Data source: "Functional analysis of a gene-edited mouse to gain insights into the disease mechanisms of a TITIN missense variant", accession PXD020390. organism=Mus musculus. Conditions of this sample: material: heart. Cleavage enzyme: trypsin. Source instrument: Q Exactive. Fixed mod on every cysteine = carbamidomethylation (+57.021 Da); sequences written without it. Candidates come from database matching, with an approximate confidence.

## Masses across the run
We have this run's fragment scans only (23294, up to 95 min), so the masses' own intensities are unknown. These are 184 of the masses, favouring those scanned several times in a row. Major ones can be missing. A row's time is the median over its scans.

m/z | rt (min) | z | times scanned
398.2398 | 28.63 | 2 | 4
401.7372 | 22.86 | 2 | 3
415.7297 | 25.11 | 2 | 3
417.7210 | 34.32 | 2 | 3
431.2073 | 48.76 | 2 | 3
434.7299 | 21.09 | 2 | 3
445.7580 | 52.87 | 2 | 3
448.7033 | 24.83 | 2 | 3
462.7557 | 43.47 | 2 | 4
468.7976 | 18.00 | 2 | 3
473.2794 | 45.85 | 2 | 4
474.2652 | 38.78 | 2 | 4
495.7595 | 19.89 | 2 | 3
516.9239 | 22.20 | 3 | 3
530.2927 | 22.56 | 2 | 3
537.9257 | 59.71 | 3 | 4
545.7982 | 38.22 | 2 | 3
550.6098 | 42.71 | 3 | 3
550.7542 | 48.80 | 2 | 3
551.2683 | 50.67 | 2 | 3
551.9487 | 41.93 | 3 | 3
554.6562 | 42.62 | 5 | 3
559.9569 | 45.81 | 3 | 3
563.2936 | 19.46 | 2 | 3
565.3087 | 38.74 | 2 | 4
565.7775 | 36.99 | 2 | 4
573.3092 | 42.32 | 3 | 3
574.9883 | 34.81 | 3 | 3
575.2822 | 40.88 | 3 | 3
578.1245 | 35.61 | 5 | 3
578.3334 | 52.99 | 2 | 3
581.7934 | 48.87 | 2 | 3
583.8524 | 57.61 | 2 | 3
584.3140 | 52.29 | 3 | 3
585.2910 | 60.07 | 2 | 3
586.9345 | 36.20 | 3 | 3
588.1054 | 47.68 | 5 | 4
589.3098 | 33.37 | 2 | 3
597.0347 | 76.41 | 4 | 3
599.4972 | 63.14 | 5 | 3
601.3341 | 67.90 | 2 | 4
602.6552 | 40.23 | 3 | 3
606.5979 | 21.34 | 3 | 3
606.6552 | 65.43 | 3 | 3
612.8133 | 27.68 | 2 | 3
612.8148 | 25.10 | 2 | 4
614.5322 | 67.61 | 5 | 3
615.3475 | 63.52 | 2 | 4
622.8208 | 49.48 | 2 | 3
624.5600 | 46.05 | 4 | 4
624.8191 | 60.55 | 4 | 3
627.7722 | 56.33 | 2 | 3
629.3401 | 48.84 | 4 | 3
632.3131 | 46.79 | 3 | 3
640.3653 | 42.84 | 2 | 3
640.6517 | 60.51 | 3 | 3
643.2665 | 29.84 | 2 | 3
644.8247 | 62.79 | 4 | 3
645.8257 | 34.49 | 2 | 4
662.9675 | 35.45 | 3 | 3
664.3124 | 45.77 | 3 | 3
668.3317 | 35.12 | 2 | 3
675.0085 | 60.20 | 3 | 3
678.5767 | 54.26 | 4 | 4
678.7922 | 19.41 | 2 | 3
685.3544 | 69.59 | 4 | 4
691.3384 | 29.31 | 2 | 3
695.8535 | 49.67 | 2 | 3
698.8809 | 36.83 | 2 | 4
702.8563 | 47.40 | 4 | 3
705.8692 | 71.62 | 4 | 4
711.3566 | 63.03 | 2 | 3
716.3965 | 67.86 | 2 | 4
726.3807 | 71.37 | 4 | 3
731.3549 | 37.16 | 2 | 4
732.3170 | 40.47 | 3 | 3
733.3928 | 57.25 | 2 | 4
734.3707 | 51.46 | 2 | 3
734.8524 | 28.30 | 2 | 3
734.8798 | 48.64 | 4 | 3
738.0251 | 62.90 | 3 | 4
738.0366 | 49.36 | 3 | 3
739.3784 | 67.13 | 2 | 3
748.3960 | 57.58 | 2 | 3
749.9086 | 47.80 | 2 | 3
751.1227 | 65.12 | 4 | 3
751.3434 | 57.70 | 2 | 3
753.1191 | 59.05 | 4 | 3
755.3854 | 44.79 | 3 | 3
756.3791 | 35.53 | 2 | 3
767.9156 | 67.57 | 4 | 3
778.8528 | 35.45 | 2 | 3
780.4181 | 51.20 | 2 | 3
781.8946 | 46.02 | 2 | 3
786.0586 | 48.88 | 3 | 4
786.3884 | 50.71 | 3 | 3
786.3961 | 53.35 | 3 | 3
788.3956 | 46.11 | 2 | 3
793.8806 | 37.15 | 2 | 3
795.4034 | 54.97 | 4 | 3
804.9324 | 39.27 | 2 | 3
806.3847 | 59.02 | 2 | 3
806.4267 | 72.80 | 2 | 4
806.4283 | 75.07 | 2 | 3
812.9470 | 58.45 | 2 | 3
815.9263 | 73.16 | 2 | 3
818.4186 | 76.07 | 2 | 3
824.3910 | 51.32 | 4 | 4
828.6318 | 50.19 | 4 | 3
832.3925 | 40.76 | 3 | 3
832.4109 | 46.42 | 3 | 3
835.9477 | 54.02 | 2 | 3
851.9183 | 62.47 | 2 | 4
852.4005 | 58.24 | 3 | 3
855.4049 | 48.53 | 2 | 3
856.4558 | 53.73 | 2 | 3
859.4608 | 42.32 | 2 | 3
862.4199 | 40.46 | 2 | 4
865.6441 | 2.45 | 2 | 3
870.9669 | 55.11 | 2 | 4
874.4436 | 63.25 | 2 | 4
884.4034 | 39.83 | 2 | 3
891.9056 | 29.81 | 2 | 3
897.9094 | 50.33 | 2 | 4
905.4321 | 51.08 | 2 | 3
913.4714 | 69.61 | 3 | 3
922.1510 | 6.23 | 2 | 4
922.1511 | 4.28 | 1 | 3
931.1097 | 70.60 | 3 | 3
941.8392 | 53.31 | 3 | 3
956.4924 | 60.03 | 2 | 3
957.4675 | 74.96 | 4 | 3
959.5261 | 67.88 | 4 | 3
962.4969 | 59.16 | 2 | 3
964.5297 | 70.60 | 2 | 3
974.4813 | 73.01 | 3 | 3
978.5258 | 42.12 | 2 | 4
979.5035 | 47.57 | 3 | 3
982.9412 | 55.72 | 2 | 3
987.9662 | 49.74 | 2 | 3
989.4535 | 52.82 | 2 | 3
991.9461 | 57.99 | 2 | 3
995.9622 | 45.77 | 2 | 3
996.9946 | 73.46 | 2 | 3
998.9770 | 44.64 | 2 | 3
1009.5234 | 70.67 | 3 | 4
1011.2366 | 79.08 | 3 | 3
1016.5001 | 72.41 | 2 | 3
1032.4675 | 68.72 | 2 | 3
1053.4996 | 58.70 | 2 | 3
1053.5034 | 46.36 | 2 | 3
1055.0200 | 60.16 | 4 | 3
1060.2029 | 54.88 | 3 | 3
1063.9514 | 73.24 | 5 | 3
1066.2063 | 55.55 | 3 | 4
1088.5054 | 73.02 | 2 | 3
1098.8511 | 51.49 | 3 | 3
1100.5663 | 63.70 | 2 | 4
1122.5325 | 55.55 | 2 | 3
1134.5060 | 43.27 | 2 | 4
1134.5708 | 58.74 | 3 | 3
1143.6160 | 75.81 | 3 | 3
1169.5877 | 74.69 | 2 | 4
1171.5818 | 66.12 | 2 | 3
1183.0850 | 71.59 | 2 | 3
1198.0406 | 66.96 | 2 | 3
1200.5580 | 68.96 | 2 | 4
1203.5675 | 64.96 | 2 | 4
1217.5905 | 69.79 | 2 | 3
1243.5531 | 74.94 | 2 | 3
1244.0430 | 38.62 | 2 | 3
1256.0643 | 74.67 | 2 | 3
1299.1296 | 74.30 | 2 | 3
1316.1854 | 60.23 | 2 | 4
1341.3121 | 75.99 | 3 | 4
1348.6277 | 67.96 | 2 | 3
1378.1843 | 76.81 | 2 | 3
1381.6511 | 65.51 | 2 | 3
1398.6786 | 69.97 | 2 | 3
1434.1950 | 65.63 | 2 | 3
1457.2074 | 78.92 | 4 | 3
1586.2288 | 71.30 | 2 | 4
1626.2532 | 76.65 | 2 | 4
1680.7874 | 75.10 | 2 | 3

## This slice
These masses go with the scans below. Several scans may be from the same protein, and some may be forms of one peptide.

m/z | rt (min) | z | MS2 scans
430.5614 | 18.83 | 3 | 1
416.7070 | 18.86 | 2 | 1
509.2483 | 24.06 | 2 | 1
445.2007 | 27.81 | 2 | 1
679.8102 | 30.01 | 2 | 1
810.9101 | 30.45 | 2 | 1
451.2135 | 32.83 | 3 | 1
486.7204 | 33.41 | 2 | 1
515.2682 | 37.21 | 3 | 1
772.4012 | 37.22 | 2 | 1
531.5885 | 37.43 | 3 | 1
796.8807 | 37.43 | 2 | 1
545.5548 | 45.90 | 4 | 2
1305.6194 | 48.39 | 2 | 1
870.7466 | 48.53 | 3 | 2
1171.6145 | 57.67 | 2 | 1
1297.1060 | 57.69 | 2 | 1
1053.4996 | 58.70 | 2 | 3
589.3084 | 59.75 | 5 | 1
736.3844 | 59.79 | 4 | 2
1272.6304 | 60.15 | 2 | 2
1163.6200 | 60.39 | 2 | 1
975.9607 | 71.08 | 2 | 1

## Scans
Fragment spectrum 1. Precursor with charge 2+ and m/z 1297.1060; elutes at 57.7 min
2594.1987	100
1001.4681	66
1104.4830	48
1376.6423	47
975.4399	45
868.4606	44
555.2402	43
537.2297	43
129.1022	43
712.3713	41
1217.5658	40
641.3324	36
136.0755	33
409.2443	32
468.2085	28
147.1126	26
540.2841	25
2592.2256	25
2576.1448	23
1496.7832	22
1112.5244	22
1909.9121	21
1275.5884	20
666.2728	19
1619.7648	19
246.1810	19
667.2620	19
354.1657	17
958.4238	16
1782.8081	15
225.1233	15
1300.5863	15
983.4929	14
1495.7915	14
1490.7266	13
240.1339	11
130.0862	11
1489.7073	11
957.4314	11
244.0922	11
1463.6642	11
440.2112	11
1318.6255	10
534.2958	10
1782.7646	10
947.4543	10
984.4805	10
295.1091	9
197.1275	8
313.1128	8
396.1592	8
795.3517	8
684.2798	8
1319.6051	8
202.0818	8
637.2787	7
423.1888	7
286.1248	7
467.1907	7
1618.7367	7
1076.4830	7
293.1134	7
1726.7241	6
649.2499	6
Match: (-17.03)-QLENSEKYEITYEDGVATMYVK
Confidence in the match: high, 99%
Source protein: Titin (Ttn, A2ASS6)
Assigned peaks:
mz,ion
129.10,y1-H2O
130.09,y1-NH3
136.08,imm(Y)
147.11,y1
197.13,a2
202.08,int(NS)
225.12,b2
244.09,int(EN)
246.18,y2
293.11,int(YE)
295.11,int(MY)
354.17,b3
396.16,int(TMY)
409.24,y3
440.21,a4
468.21,b4
534.30,int(KYEI)
537.23,b5-H2O
540.28,y4
555.24,b5
641.33,y5
666.27,b6-H2O
667.26,b6-NH3
684.28,b6
712.37,y6
795.35,b7-NH3
868.46,y8
957.43,b8-H2O
958.42,b8-NH3
975.44,b8
983.49,y9
1076.48,a9
1104.48,b9
1112.52,y10
1217.57,b10
1275.59,y11
1318.63,b11
1376.64,y12
1463.66,b12-H2O
1489.71,y13
1782.76,b15
1909.91,y16

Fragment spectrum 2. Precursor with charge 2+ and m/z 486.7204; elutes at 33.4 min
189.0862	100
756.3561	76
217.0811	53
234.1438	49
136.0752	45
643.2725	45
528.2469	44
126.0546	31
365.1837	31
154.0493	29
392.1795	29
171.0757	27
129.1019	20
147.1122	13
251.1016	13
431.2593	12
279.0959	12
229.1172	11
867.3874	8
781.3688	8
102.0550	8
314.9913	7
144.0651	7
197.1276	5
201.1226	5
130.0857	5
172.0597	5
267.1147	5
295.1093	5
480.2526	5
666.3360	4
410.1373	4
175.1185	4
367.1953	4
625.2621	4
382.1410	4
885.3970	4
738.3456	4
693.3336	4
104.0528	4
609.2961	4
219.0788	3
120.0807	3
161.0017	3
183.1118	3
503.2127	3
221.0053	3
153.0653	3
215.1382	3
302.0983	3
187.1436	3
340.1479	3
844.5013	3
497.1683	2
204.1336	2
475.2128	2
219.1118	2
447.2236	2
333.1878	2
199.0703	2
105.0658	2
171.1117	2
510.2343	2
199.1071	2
Match: SELDYMSK
Confidence in the match: high, 99%
Source protein: Titin (Ttn, A2ASS6)
Assigned peaks:
mz,ion
102.06,imm(E)
104.05,imm(M)
129.10,y1-H2O
130.09,y1-NH3
136.08,imm(Y)
147.11,y1
189.09,a2
199.07,b2-H2O
201.12,int(LD-CO)
217.08,b2
219.08,int(MS)
229.12,int(LD)
234.14,y2
251.10,int(DY-CO)
267.11,int(YM-CO)
279.10,int(DY)
295.11,int(YM)
365.18,y3
382.14,int(YMS)
392.18,int(LDY)
410.14,int(DYM)
497.17,int(DYMS)
510.23,y4-H2O
528.25,y4
625.26,y5-H2O
643.27,y5
738.35,y6-H2O
756.36,y6
867.39,y7-H2O
885.40,y7

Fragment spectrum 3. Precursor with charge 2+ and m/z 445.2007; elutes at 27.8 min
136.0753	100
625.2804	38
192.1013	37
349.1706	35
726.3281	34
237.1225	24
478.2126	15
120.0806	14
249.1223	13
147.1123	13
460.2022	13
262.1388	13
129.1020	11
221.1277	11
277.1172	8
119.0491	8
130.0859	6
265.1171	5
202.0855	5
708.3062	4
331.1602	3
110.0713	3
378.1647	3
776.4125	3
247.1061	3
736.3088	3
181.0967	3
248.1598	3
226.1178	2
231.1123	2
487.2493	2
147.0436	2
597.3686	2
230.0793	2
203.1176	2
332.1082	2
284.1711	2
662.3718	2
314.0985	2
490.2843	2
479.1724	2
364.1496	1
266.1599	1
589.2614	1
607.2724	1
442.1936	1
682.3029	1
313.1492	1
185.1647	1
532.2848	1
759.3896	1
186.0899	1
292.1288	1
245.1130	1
Match: YTFESDK
Confidence in the match: high, 99%
Source protein: Titin (Ttn, A2ASS6)
Assigned peaks:
mz,ion
120.08,imm(F)
129.10,y1-H2O
130.09,y1-NH3
136.08,imm(Y)
147.11,y1
221.13,int(TF-CO)
231.11,int(TF-H2O)
237.12,a2
245.11,y2-NH3
247.11,b2-H2O
249.12,int(TF)
262.14,y2
265.12,b2
277.12,int(FE)
314.10,int(ESD-H2O)
331.16,y3-H2O
332.11,int(ESD)
349.17,y3
364.15,int(FES)
378.16,int(TFE)
460.20,y4-H2O
478.21,y4
479.17,int(FESD)
607.27,y5-H2O
625.28,y5
726.33,y6

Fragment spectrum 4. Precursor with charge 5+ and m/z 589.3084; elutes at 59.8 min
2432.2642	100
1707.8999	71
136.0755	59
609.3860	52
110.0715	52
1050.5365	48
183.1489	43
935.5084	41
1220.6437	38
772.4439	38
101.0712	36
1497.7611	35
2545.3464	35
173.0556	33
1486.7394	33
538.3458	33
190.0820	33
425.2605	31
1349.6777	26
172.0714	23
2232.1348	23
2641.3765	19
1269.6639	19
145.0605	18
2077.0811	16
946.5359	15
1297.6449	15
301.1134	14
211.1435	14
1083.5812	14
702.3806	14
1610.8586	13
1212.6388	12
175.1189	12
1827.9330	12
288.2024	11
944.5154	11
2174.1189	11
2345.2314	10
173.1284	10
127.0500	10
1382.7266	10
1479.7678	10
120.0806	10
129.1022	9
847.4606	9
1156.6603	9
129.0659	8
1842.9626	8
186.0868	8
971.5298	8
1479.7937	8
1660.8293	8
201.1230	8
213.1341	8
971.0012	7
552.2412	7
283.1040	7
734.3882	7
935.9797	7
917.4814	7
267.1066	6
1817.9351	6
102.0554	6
Match: DGQPLSLGPHIEIVHEGLDYYALHIR
Confidence in the match: high, 99%
Source protein: Titin (Ttn, A2ASS6)
Assigned peaks:
mz,ion
101.07,imm(Q)
102.06,imm(E)
110.07,imm(H)
136.08,imm(Y)
145.06,a2
173.06,b2
173.13,int(LS-CO)
175.12,y1
183.15,int(PL-CO)
186.09,int(GQ)
201.12,int(LS)
211.14,int(PL)
213.13,y3++
267.11,int(HE)
283.10,b3-H2O
288.20,y2
301.11,b3
425.26,y3
538.35,y4
609.39,y5
772.44,y6
935.51,y7
1050.54,y8
1220.64,y10
1349.68,y11
1486.74,y12
1827.93,y15
2232.13,y19
2345.23,y20
2432.26,y21
2545.35,y22

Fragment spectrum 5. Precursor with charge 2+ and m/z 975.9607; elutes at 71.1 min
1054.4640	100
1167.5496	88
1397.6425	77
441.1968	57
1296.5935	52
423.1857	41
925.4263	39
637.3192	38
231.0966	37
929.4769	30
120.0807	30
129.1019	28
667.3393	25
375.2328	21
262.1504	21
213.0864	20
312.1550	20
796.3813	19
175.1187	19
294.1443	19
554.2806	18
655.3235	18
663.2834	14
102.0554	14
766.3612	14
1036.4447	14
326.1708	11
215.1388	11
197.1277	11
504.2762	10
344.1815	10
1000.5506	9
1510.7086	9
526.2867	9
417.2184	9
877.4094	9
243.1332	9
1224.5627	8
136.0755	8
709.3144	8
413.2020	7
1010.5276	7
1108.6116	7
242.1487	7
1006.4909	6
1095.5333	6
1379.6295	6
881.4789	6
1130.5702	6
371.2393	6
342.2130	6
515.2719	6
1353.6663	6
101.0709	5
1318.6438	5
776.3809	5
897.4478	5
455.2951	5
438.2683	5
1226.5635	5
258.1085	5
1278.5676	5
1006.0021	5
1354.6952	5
Match: (-17.03)-QVTEITEIEEEYEISR
Confidence in the match: high, 99%
Source protein: Titin (Ttn, A2ASS6)
Assigned peaks:
mz,ion
101.07,imm(Q)
102.06,imm(E)
136.08,imm(Y)
175.12,y1
197.13,int(IT-H2O)
213.09,int(TE-H2O)
215.14,int(IT)
231.10,int(TE)
243.13,int(EI)
262.15,y2
294.14,b3-H2O
312.16,b3
326.17,int(TEI-H2O)
344.18,int(TEI)
375.23,y3
413.20,a4
423.19,b4-H2O
441.20,b4
504.28,y4
526.29,a5
554.28,b5
637.32,b6-H2O
655.32,b6
667.34,y5
766.36,b7-H2O
796.38,y6
897.45,b8
925.43,y7
1054.46,y8
1167.55,y9
1296.59,y10
1379.63,y11-H2O
1397.64,y11

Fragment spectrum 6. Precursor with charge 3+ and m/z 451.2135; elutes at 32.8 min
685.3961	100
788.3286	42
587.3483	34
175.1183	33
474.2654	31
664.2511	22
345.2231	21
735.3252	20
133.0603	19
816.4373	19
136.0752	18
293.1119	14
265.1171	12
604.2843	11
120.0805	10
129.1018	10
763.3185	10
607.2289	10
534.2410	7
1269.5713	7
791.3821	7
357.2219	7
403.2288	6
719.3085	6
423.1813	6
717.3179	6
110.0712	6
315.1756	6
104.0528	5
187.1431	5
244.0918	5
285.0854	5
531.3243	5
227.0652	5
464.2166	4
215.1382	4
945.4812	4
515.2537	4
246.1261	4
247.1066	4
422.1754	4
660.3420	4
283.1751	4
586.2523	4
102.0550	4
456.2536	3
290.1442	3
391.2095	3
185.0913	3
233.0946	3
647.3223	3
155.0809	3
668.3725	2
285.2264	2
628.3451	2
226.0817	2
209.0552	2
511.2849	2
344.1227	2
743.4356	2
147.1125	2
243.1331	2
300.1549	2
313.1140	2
Match: DQYEMPGKLDR
Confidence in the match: high, 99%
Source protein: Titin (Ttn, A2ASS6)
Assigned peaks:
mz,ion
102.06,imm(E)
104.05,imm(M)
136.08,imm(Y)
175.12,y1
226.08,b2-H2O
227.07,b2-NH3
244.09,b2
283.18,int(PGK)
290.14,y2
403.23,y3
511.28,int(PGKLD)
531.32,y4
668.37,y6-NH3
685.40,y6
816.44,y7
945.48,y8

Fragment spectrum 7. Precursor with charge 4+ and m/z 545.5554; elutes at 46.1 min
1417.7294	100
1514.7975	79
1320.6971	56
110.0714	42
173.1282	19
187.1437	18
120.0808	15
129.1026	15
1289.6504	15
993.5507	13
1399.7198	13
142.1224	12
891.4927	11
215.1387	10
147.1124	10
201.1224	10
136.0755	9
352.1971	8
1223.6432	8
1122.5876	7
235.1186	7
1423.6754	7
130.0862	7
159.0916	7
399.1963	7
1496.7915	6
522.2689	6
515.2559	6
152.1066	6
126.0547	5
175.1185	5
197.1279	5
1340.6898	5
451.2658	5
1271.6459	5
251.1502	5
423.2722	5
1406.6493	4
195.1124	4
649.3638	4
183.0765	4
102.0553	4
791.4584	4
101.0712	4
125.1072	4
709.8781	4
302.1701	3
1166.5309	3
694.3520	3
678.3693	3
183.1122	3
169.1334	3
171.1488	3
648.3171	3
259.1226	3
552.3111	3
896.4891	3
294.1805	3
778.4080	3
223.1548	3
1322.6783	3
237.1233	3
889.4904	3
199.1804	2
Match: LTVTLHPPPTETTLRPMFK
Confidence in the match: high, 99%
Source protein: Titin (Ttn, A2ASS6)
Assigned peaks:
mz,ion
102.06,imm(E)
110.07,imm(H)
120.08,imm(F)
129.10,y1-H2O
130.09,y1-NH3
147.11,y1
173.13,int(TV-CO)
183.11,int(TV-H2O)
187.14,a2
195.11,int(PP)
197.13,b2-H2O
201.12,int(TV)
215.14,b2
223.15,int(LH-CO)
235.12,int(HP)
251.15,int(LH)
294.18,y2
302.17,int(TVT)
352.20,int(TLH)
451.27,int(VTLH)
522.27,y4
678.37,y5
791.46,y6
993.55,y8
1122.59,y9
1223.64,y10
1320.70,y11
1399.72,y12-H2O
1417.73,y12
1496.79,y13-H2O
1514.80,y13

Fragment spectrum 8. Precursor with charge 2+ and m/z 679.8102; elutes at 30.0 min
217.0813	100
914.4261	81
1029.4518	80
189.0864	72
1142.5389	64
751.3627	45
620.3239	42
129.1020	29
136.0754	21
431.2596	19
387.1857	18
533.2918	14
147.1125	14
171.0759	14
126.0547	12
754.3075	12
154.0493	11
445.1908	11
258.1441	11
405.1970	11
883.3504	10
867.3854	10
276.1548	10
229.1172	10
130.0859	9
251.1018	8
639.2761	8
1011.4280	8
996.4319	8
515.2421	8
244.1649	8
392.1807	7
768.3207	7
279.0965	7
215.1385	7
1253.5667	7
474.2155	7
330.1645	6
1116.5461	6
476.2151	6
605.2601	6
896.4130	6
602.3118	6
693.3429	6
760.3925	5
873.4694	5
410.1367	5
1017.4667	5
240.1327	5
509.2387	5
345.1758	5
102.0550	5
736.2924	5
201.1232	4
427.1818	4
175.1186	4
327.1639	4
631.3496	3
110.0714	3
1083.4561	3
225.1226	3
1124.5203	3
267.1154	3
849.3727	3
Compared with scan 2, this peptide measures about 386.18 Da heavier. Shared peaks include scan 2's b2 and y1. Moved by the same mass: scan 2's y2 to 620.32 (y5 here), y3 to 751.36 (y6 here), y4 to 914.43 (y7 here), y5 to 1029.45 (y8 here), y6 to 1142.54 (y9 here).
Match: SELDYMSKEEK
Confidence in the match: high, 99%
Source protein: Titin (Ttn, A2ASS6)
Assigned peaks:
mz,ion
102.06,imm(E)
129.10,y1-H2O
130.09,y1-NH3
136.08,imm(Y)
147.11,y1
189.09,a2
201.12,int(LD-CO)
217.08,b2
229.12,int(LD)
251.10,int(DY-CO)
258.14,y2-H2O
276.15,y2
279.10,int(DY)
327.16,int(SKE-H2O)
330.16,b3
345.18,int(SKE)
387.19,y3-H2O
392.18,int(LDY)
405.20,y3
410.14,int(DYM)
427.18,b4-H2O
445.19,b4
474.22,int(SKEE)
476.22,int(MSKE)
533.29,y4
602.31,y5-H2O
620.32,y5
751.36,y6
896.41,y7-H2O
914.43,y7
1029.45,y8
1083.46,b9
1124.52,y9-H2O
1142.54,y9
1253.57,y10-H2O

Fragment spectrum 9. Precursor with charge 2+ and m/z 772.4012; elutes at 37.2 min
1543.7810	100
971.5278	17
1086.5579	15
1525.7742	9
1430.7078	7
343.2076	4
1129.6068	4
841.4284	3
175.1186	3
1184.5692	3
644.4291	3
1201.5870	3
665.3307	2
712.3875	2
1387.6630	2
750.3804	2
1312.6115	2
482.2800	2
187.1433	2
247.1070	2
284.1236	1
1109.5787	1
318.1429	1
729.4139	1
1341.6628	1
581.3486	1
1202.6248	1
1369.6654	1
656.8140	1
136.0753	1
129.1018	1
Match: LTQDDLEMVRPAR
Confidence in the match: high, 99%
Source protein: Titin (Ttn, A2ASS6)
Assigned peaks:
mz,ion
175.12,y1
187.14,a2
343.21,y3
482.28,y4-NH3
581.35,y5-NH3
656.81,y11-NH3++
665.33,y11++
712.39,y6-NH3
729.41,y6
841.43,y7-NH3
971.53,y8
1086.56,y9
1184.57,b10-NH3
1201.59,b10
1312.61,y11-NH3
1369.67,b12
1430.71,y12
1543.78,parent

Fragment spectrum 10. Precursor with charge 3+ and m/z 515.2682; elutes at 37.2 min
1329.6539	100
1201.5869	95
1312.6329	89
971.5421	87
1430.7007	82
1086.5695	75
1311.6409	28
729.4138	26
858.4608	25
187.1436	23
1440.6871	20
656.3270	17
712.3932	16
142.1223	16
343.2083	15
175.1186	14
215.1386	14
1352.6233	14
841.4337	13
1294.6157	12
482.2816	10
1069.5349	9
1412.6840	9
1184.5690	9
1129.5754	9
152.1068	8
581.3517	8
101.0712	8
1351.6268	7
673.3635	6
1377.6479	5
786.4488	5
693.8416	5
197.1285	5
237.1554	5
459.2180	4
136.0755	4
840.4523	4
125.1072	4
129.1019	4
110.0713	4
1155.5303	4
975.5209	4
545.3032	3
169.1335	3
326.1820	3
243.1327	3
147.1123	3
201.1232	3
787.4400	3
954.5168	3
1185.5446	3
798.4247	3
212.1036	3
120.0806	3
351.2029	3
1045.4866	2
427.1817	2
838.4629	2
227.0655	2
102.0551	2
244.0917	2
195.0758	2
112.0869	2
Same neutral mass as scan 9, at another charge and at about the same time. Shared peaks include scan 9's b10, y1, y3, y6, y8, y9 and y12.
Match: LTQDDLEMVRPAR
Confidence in the match: high, 99%
Source protein: Titin (Ttn, A2ASS6)
Assigned peaks:
mz,ion
101.07,imm(Q)
102.06,imm(E)
112.09,imm(R-NH3)
175.12,y1
187.14,a2
197.13,b2-H2O
215.14,b2
243.13,int(LE)
244.09,int(QD)
326.18,y3-NH3
343.21,y3
482.28,y4-NH3
581.35,y5-NH3
656.33,y11-H2O++
712.39,y6-NH3
729.41,y6
840.45,y7-H2O
841.43,y7-NH3
858.46,y7
954.52,y8-NH3
971.54,y8
1045.49,b9
1069.53,y9-NH3
1086.57,y9
1184.57,b10-NH3
1201.59,b10
1311.64,y11-H2O
1312.63,y11-NH3
1329.65,y11
1412.68,y12-H2O
1430.70,y12

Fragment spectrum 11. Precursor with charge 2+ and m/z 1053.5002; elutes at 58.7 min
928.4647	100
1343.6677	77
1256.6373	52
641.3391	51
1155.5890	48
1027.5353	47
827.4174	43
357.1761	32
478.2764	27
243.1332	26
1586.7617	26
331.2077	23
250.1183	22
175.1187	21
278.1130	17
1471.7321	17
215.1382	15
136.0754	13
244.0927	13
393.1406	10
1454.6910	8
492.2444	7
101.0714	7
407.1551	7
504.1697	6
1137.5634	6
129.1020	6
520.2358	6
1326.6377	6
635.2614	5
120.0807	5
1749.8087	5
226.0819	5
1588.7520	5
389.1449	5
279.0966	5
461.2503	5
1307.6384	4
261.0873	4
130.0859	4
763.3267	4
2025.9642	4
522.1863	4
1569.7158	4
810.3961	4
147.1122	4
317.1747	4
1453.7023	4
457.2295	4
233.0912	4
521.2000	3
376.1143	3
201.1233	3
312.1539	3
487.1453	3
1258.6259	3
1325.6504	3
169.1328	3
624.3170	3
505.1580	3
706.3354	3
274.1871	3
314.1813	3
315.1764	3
Match: IENYDQSTQVTWYFGVR
Confidence in the match: high, 99%
Source protein: Titin (Ttn, A2ASS6)
Assigned peaks:
mz,ion
101.07,imm(Q)
120.08,imm(F)
136.08,imm(Y)
175.12,y1
201.12,int(VT)
215.14,a2
226.08,int(EN-H2O)
243.13,b2
244.09,int(EN)
250.12,int(NY-CO)
274.19,y2
278.11,int(NY)
279.10,int(YD)
314.18,y3-NH3
331.21,y3
357.18,b3
389.14,int(ENY-H2O)
393.14,int(NYD)
407.16,int(ENY)
461.25,y4-NH3
478.28,y4
492.24,a4
520.24,b4
521.20,int(NYDQ)
624.32,y5-NH3
635.26,b5
641.34,y5
763.33,b6
810.40,y6-NH3
827.42,y6
928.46,y7
1027.54,y8
1155.59,y9
1256.64,y10
1325.65,y11-H2O
1326.64,y11-NH3
1343.67,y11
1453.70,y12-H2O
1454.69,y12-NH3
1471.73,y12
1569.72,y13-NH3
1586.76,y13
1749.81,y14

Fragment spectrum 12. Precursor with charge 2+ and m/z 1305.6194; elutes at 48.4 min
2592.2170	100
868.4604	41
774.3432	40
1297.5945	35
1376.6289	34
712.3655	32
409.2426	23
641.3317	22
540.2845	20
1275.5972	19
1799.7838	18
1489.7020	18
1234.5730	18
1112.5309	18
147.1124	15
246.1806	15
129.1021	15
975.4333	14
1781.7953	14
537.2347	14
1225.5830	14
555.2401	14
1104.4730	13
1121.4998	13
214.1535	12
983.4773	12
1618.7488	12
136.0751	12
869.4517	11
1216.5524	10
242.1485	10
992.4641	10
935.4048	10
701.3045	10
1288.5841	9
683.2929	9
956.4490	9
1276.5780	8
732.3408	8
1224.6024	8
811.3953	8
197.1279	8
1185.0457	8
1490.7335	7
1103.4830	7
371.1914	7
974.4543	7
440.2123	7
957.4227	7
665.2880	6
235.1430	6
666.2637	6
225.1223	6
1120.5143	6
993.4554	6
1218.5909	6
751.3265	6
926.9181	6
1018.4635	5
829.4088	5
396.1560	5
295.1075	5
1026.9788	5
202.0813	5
Relative to scan 1, this peptide measures about 17.03 Da heavier. Recurring here: scan 1's y5, y6, y8, y9, y10, y11, y12 and y13. Shifted by that mass: scan 1's b2 to 242.15, b3 to 371.19, b6 to 701.30, b8 to 992.46, b9 to 1121.50.
Match: QLENSEKYEITYEDGVATMYVK
Confidence in the match: high, 99%
Source protein: Titin (Ttn, A2ASS6)
Assigned peaks:
mz,ion
129.10,y1-H2O
136.08,imm(Y)
147.11,y1
202.08,int(NS)
214.15,a2
225.12,b2-NH3
242.15,b2
246.18,y2
295.11,int(MY)
371.19,b3
396.16,int(TMY)
409.24,y3
540.28,y4
555.24,b5-NH3
641.33,y5
683.29,b6-H2O
701.30,b6
712.37,y6
811.40,b7-H2O
829.41,b7
868.46,y8
974.45,b8-H2O
975.43,b8-NH3
983.48,y9
992.46,b8
1026.98,b18-H2O++
1103.48,b9-H2O
1104.47,b9-NH3
1112.53,y10
1120.51,y19++
1121.50,b9
1185.05,y20++
1234.57,b10
1275.60,y11
1376.63,y12
1489.70,y13
1618.75,y14
1781.80,y15
1799.78,b15

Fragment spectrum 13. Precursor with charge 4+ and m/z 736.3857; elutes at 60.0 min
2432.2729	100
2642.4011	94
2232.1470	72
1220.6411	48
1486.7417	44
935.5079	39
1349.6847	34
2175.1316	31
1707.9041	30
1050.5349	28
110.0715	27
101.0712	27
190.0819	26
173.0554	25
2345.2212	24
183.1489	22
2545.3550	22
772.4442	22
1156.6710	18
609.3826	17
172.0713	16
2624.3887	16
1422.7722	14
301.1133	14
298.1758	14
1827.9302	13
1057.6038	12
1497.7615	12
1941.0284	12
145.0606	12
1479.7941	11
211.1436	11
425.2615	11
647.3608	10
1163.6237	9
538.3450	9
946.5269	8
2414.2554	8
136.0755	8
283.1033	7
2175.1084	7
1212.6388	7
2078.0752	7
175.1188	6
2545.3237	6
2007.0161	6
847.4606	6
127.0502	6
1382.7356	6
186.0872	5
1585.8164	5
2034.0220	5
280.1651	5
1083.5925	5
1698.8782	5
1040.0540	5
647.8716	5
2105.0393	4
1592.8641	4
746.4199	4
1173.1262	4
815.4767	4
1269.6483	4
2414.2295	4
The same neutral mass as scan 4, at another charge and at about the same time. Recurring here: that scan's y10, y11, y12, y15, y19, y20, y21 and y22.
Match: DGQPLSLGPHIEIVHEGLDYYALHIR
Confidence in the match: high, 99%
Source protein: Titin (Ttn, A2ASS6)
Assigned peaks:
mz,ion
101.07,imm(Q)
110.07,imm(H)
136.08,imm(Y)
145.06,a2
173.06,b2
175.12,y1
183.15,int(PL-CO)
186.09,int(GQ)
211.14,int(PL)
280.17,int(PLS-H2O)
283.10,b3-H2O
298.18,int(PLS)
301.11,b3
425.26,y3
538.35,y4
609.38,y5
772.44,y6
935.51,y7
1050.53,y8
1163.62,y9
1173.13,y20++
1220.64,y10
1349.68,y11
1486.74,y12
1585.82,y13
1698.88,y14
1827.93,y15
1941.03,y16
2078.08,y17
2175.13,y18
2232.15,y19
2345.22,y20
2414.26,y21-H2O
2432.27,y21
2545.36,y22
2624.39,y23-H2O
2642.40,y23

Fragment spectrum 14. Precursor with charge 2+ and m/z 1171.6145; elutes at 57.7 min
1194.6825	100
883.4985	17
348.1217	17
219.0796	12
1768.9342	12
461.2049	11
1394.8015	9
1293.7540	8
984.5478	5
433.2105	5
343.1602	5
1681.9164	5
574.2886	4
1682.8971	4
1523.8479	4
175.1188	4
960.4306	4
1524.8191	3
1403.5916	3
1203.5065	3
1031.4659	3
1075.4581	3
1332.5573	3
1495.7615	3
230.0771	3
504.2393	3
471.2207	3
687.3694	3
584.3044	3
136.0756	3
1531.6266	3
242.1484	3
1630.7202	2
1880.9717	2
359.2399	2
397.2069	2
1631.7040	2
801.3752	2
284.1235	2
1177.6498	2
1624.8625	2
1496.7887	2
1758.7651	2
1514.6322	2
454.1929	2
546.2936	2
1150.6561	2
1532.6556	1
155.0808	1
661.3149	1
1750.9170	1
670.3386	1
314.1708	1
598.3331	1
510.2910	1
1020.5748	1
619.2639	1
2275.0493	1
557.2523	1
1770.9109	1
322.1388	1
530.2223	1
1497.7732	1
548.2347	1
Match: M(+15.99)AEILSGTETVPLTPVAQEALR
Confidence in the match: high, 99%
Source protein: Titin (Ttn, A2ASS6)
Assigned peaks:
mz,ion
155.08,b2-CH4SO
175.12,y1
219.08,b2
284.12,b3-CH4SO
314.17,int(AEI)
348.12,b3
359.24,y3
397.21,b4-CH4SO
433.21,a4
461.20,b4
510.29,b5-CH4SO
546.29,a5
574.29,b5
598.33,y5-H2O
661.31,b6
687.37,y6
801.38,b8-H2O
883.50,y8
984.55,y9
1031.47,b10-H2O
1177.65,y11-NH3
1194.68,y11
1293.75,y12
1394.80,y13
1523.85,y14
1681.92,y16
1750.92,y17-H2O
1768.93,y17

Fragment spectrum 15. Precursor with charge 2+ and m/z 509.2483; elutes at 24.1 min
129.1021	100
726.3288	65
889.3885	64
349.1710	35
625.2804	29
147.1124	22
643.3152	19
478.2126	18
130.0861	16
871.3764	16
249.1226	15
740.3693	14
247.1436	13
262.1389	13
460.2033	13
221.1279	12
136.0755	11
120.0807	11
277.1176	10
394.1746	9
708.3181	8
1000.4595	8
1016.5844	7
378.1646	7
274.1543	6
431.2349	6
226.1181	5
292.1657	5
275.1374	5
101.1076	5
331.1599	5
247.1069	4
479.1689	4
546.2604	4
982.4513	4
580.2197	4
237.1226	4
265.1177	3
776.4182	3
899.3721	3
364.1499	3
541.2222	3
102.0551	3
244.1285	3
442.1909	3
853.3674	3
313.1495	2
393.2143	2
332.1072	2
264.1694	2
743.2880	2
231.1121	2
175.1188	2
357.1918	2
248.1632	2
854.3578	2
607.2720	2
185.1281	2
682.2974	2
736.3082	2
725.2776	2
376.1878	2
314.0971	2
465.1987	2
Compared with scan 3, the neutral mass is about 128.10 Da heavier. Shared peaks include that scan's y1, y2, y3, y4, y5 and y6. Moved by the same mass: scan 3's b2 to 393.21 (b3 here).
Match: KYTFESDK
Confidence in the match: high, 99%
Source protein: Titin (Ttn, A2ASS6)
Assigned peaks:
mz,ion
101.11,a1
102.06,imm(E)
120.08,imm(F)
129.10,y1-H2O
130.09,y1-NH3
136.08,imm(Y)
147.11,y1
221.13,int(TF-CO)
231.11,int(TF-H2O)
237.12,int(YT-CO)
244.13,y2-H2O
247.11,int(YT-H2O)
249.12,int(TF)
262.14,y2
264.17,a2
265.12,int(YT)
274.15,b2-H2O
275.14,b2-NH3
277.12,int(FE)
292.17,b2
314.10,int(ESD-H2O)
331.16,y3-H2O
332.11,int(ESD)
349.17,y3
364.15,int(FES)
376.19,b3-NH3
378.16,int(TFE)
393.21,b3
460.20,y4-H2O
465.20,int(TFES)
478.21,y4
607.27,y5-H2O
625.28,y5
708.32,y6-H2O
726.33,y6
853.37,b7-H2O
854.36,b7-NH3
871.38,b7
889.39,y7

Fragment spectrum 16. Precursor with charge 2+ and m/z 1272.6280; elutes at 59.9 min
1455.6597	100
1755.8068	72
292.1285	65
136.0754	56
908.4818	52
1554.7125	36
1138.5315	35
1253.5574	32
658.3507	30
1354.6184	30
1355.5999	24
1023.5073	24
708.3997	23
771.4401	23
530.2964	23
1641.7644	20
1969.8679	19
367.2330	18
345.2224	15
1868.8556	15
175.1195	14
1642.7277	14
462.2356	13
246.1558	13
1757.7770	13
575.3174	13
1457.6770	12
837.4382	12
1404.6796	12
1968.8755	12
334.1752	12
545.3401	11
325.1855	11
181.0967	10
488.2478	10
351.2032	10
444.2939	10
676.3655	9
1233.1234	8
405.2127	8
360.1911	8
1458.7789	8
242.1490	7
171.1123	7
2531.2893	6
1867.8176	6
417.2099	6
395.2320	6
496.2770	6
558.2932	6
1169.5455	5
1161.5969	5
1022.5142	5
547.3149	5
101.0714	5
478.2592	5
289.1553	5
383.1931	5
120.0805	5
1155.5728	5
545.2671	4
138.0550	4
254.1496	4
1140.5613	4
Match: GLYQLTINSVTTDDDAEYTVVAR
Confidence in the match: high, 99%
Source protein: Titin (Ttn, A2ASS6)
Assigned peaks:
mz,ion
101.07,imm(Q)
136.08,imm(Y)
171.11,b2
175.12,y1
242.15,int(QL)
246.16,y2
292.13,int(YQ)
334.18,b3
345.22,y3
405.21,int(LYQ)
444.29,y4
462.24,b4
545.34,y5
558.29,b5-NH3
575.32,b5
658.35,b6-H2O
676.37,b6
708.40,y6
771.44,b7-H2O
837.44,y7
908.48,y8
1023.51,y9
1138.53,y10
1253.56,y11
1354.62,y12
1455.66,y13
1554.71,y14
1641.76,y15
1755.81,y16
1868.86,y17

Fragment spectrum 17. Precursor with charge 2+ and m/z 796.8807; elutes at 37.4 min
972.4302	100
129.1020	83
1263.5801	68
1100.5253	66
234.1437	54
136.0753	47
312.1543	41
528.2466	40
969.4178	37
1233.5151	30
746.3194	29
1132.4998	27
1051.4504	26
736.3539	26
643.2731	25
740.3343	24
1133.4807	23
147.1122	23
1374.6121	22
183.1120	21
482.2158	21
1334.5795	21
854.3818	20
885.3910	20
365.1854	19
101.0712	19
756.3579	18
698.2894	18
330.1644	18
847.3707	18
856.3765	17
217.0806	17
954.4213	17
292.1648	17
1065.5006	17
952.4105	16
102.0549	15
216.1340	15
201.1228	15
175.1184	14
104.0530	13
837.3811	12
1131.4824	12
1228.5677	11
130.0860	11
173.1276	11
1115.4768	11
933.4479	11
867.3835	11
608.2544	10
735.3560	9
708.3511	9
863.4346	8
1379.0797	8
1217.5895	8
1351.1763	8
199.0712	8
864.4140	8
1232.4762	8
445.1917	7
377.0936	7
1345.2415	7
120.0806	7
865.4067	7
Compared with scan 2, the neutral mass is about 620.32 Da heavier. The peaks in common include scan 2's y1, y2, y3, y4, y5, y6 and y7.
Match: LSEYKSELDYMSK
Confidence in the match: high, 99%
Source protein: Titin (Ttn, A2ASS6)
Assigned peaks:
mz,ion
102.05,imm(E)
104.05,imm(M)
129.10,y1-H2O
130.09,y1-NH3
136.08,imm(Y)
147.11,y1
173.13,a2
183.11,b2-H2O
199.07,int(SE-H2O)
201.12,b2
216.13,y2-H2O
217.08,int(SE)
234.14,y2
292.16,int(YK)
312.15,b3-H2O
330.16,b3
365.19,y3
445.19,int(SELD)
528.25,y4
643.27,y5
708.35,b6
740.33,y12++
756.36,y6
867.38,y7-H2O
885.39,y7
933.45,b8-NH3
954.42,y8-H2O
972.43,y8
1065.50,b9
1100.53,y9
1228.57,b10
1263.58,y10
1374.61,y11-H2O

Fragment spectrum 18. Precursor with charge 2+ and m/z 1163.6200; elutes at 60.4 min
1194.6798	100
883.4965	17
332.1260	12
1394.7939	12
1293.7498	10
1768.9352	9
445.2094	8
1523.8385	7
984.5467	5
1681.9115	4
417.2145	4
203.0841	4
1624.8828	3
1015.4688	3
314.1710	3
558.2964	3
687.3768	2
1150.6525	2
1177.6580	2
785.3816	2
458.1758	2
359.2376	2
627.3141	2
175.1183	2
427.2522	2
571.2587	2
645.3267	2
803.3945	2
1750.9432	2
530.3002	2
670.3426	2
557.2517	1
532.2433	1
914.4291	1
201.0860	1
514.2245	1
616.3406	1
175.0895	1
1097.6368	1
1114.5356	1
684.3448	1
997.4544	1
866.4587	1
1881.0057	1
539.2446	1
Relative to scan 14, this peptide measures about 15.99 Da lighter. Recurring here: scan 14's y8, y9, y11, y12, y13, y14, y16 and y17. Moved by the same mass: that scan's b2 to 203.08, b3 to 332.13, b4 to 445.21, b5 to 558.30, b6 to 645.33.
Match: MAEILSGTETVPLTPVAQEALR
Confidence in the match: high, 99%
Source protein: Titin (Ttn, A2ASS6)
Assigned peaks:
mz,ion
175.09,a2
175.12,y1
201.09,int(AE)
203.08,b2
314.17,int(AEI)
332.13,b3
359.24,y3
417.21,a4
427.25,int(AEIL)
445.21,b4
530.30,a5
558.30,b5
616.34,y5
627.31,b6-H2O
645.33,b6
670.34,y6-NH3
687.38,y6
785.38,b8-H2O
803.39,b8
883.50,y8
914.43,b9-H2O
984.55,y9
1015.47,b10-H2O
1097.64,y10
1114.54,b11-H2O
1177.66,y11-NH3
1194.68,y11
1293.75,y12
1394.79,y13
1523.84,y14
1624.88,y15
1681.91,y16
1750.94,y17-H2O
1768.94,y17

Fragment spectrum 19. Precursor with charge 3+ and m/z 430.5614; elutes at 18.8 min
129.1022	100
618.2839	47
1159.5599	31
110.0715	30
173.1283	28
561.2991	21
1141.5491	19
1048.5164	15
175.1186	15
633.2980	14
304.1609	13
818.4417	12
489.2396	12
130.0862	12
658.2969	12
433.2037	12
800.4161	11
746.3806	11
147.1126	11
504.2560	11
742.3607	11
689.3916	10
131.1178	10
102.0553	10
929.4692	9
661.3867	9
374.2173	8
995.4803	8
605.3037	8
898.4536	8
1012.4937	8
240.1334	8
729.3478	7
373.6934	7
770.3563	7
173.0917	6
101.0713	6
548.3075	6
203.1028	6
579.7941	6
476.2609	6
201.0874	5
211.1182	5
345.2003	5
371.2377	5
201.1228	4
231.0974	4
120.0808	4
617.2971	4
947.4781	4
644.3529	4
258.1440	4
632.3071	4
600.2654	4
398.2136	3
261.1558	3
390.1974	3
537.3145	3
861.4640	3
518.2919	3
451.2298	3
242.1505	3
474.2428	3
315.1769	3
Match: LQTEEKKEER
Confidence in the match: high, 99%
Source protein: Titin (Ttn, A2ASS6)
Assigned peaks:
mz,ion
101.07,imm(Q)
102.06,imm(E)
175.12,y1
242.15,b2
304.16,y2
345.20,y5++
433.20,y3
474.24,y7++
561.30,y4
579.79,y9-H2O++
689.39,y5
818.44,y6
929.47,y7-H2O
947.48,y7
1048.52,y8
1159.56,y9-NH3

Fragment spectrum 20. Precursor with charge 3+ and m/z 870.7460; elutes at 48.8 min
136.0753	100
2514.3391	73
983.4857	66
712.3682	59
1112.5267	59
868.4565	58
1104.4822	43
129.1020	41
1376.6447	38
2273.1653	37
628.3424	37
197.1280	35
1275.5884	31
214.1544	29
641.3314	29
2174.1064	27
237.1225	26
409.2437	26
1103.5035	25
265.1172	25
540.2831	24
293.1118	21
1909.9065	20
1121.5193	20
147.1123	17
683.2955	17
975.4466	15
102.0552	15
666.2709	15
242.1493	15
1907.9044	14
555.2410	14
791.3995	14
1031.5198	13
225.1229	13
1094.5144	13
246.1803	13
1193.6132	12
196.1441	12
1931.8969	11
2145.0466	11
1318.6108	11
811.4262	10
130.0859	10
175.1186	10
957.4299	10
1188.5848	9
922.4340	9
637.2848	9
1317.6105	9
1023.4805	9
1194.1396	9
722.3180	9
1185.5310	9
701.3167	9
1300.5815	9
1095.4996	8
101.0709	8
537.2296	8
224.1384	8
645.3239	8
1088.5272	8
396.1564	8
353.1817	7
The same neutral mass as scan 12, at another charge and at about the same time. Recurring here: scan 12's y4, y5, y6, y8, y9, y10, y11 and y12.
Match: QLENSEKYEITYEDGVATMYVK
Confidence in the match: high, 99%
Source protein: Titin (Ttn, A2ASS6)
Assigned peaks:
mz,ion
101.07,a1
102.06,imm(E)
129.10,y1-H2O
130.09,y1-NH3
136.08,imm(Y)
147.11,y1
214.15,a2
224.14,b2-H2O
225.12,b2-NH3
237.12,int(TY-CO)
242.15,b2
246.18,y2
265.12,int(TY)
293.11,int(YE)
353.18,b3-H2O
396.16,int(TMY)
409.24,y3
540.28,y4
555.24,b5-NH3
641.33,y5
683.30,b6-H2O
712.37,y6
868.46,y8
975.45,b8-NH3
983.49,y9
1094.51,y10-H2O
1095.50,y10-NH3
1103.50,b9-H2O
1104.48,b9-NH3
1112.53,y10
1275.59,y11
1318.61,b11-NH3
1376.64,y12
1909.91,y16

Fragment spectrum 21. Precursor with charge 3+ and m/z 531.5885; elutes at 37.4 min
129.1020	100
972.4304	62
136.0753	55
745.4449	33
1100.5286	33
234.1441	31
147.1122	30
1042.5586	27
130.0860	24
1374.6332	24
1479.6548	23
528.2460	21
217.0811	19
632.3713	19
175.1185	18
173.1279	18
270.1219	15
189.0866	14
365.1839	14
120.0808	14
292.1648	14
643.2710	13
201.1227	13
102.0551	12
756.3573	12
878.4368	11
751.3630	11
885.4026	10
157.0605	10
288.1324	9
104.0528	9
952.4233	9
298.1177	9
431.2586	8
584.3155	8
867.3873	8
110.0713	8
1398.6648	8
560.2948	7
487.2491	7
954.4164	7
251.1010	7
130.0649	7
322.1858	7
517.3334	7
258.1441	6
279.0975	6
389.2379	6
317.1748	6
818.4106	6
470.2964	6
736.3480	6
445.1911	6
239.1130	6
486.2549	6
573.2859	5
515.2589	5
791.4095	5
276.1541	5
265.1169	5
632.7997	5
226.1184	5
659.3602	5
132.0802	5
Same neutral mass as scan 17, at another charge and at about the same time. Shared peaks include scan 17's y2, y3, y4, y5, y6, y7, y8 and y9.
Match: LSEYKSELDYMSK
Confidence in the match: high, 99%
Source protein: Titin (Ttn, A2ASS6)
Assigned peaks:
mz,ion
102.06,imm(E)
104.05,imm(M)
129.10,y1-H2O
130.09,y1-NH3
136.08,imm(Y)
147.11,y1
173.13,a2
189.09,int(SE-CO)
201.12,b2
217.08,int(SE)
234.14,y2
251.10,int(DY-CO)
279.10,int(DY)
292.16,int(YK)
365.18,y3
445.19,int(SELD)
528.25,y4
643.27,y5
756.36,y6
867.39,y7-H2O
885.40,y7
954.42,y8-H2O
972.43,y8
1100.53,y9
1479.65,y12

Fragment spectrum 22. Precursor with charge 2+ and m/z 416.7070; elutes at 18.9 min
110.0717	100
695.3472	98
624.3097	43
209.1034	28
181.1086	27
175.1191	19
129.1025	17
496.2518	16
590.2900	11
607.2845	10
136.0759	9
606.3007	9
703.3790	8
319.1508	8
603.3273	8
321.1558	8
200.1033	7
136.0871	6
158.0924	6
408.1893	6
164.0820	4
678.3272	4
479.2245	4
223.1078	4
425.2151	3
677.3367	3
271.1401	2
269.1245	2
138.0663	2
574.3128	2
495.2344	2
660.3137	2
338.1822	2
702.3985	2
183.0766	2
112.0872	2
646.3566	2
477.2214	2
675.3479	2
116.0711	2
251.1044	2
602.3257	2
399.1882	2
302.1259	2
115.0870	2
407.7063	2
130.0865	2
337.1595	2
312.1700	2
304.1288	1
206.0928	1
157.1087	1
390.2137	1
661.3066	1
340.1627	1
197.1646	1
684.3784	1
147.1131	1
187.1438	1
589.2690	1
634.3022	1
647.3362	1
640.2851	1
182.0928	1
Match: HAQASYR
Confidence in the match: high, 99%
Source protein: Titin (Ttn, A2ASS6)
Assigned peaks:
mz,ion
110.07,imm(H)
112.09,imm(R-NH3)
136.08,imm(Y)
157.11,y1-H2O
158.09,y1-NH3
175.12,y1
181.11,a2
200.10,int(AQ)
209.10,b2
223.11,int(SY-CO)
251.10,int(SY)
271.14,int(AQA)
319.15,b3-H2O
321.16,y2-NH3
337.16,b3
338.18,y2
407.71,parent-H2O++
408.19,parent-NH3++
425.22,y3
477.22,b5-H2O
479.22,y4-NH3
495.23,b5
496.25,y4
606.30,y5-H2O
607.28,y5-NH3
624.31,y5
640.29,b6-H2O
677.34,y6-H2O
678.33,y6-NH3
695.35,y6

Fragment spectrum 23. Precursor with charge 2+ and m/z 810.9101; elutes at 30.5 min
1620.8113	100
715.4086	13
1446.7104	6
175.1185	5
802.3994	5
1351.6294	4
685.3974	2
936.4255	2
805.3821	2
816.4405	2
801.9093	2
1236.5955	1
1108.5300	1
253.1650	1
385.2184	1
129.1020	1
Compared with scan 6, this peptide measures about 269.19 Da heavier. Shared peaks include that scan's y1, y6 and y7.
Match: IRDQYEMPGKLDR
Confidence in the match: high, 99%
Source protein: Titin (Ttn, A2ASS6)
Assigned peaks:
mz,ion
175.12,y1
253.17,b2-NH3
385.22,b3
685.40,y6
801.91,parent-H2O++
802.40,parent-NH3++
805.38,b6
816.44,y7
936.43,b7
1108.53,y9
1236.60,y10
1351.63,y11
1446.71,b12
1620.81,parent

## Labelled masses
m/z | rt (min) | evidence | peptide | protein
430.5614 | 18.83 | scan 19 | LQTEEKKEER | Ttn
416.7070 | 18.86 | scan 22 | HAQASYR | Ttn
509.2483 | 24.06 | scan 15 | KYTFESDK | Ttn
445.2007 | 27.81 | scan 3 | YTFESDK | Ttn
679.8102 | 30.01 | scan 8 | SELDYMSKEEK | Ttn
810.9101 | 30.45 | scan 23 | IRDQYEMPGKLDR | Ttn
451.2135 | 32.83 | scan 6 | DQYEMPGKLDR | Ttn
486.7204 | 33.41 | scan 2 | SELDYMSK | Ttn
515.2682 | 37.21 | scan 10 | LTQDDLEMVRPAR | Ttn
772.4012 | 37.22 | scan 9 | LTQDDLEMVRPAR | Ttn
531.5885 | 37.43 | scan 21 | LSEYKSELDYMSK | Ttn
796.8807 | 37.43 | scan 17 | LSEYKSELDYMSK | Ttn
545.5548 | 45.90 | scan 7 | LTVTLHPPPTETTLRPMFK | Ttn
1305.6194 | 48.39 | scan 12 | QLENSEKYEITYEDGVATMYVK | Ttn
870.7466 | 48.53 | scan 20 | QLENSEKYEITYEDGVATMYVK | Ttn
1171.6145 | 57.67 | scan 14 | M(+15.99)AEILSGTETVPLTPVAQEALR | Ttn
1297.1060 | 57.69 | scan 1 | (-17.03)-QLENSEKYEITYEDGVATMYVK | Ttn
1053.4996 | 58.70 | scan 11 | IENYDQSTQVTWYFGVR | Ttn
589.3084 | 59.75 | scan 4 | DGQPLSLGPHIEIVHEGLDYYALHIR | Ttn
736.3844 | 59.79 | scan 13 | DGQPLSLGPHIEIVHEGLDYYALHIR | Ttn
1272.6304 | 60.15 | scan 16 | GLYQLTINSVTTDDDAEYTVVAR | Ttn
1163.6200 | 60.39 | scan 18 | MAEILSGTETVPLTPVAQEALR | Ttn
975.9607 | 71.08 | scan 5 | (-17.03)-QVTEITEIEEEYEISR | Ttn

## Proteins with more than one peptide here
- Scans 1, 2, 3, 4, 5, 6, 7, 8, 9, 10, 11, 12, 13, 14, 15, 16, 17, 18, 19, 20, 21, 22 and 23: 17 peptides of Titin (Ttn, A2ASS6). These scans cover residues 33380-33418, 33526-33556, 33568-33586, 33619-33644, 33703-33724, 33745-33754, 33794-33806, 33844-33856, 33971-33977, 34004-34019 and 34029-34044 of its 35213 residues.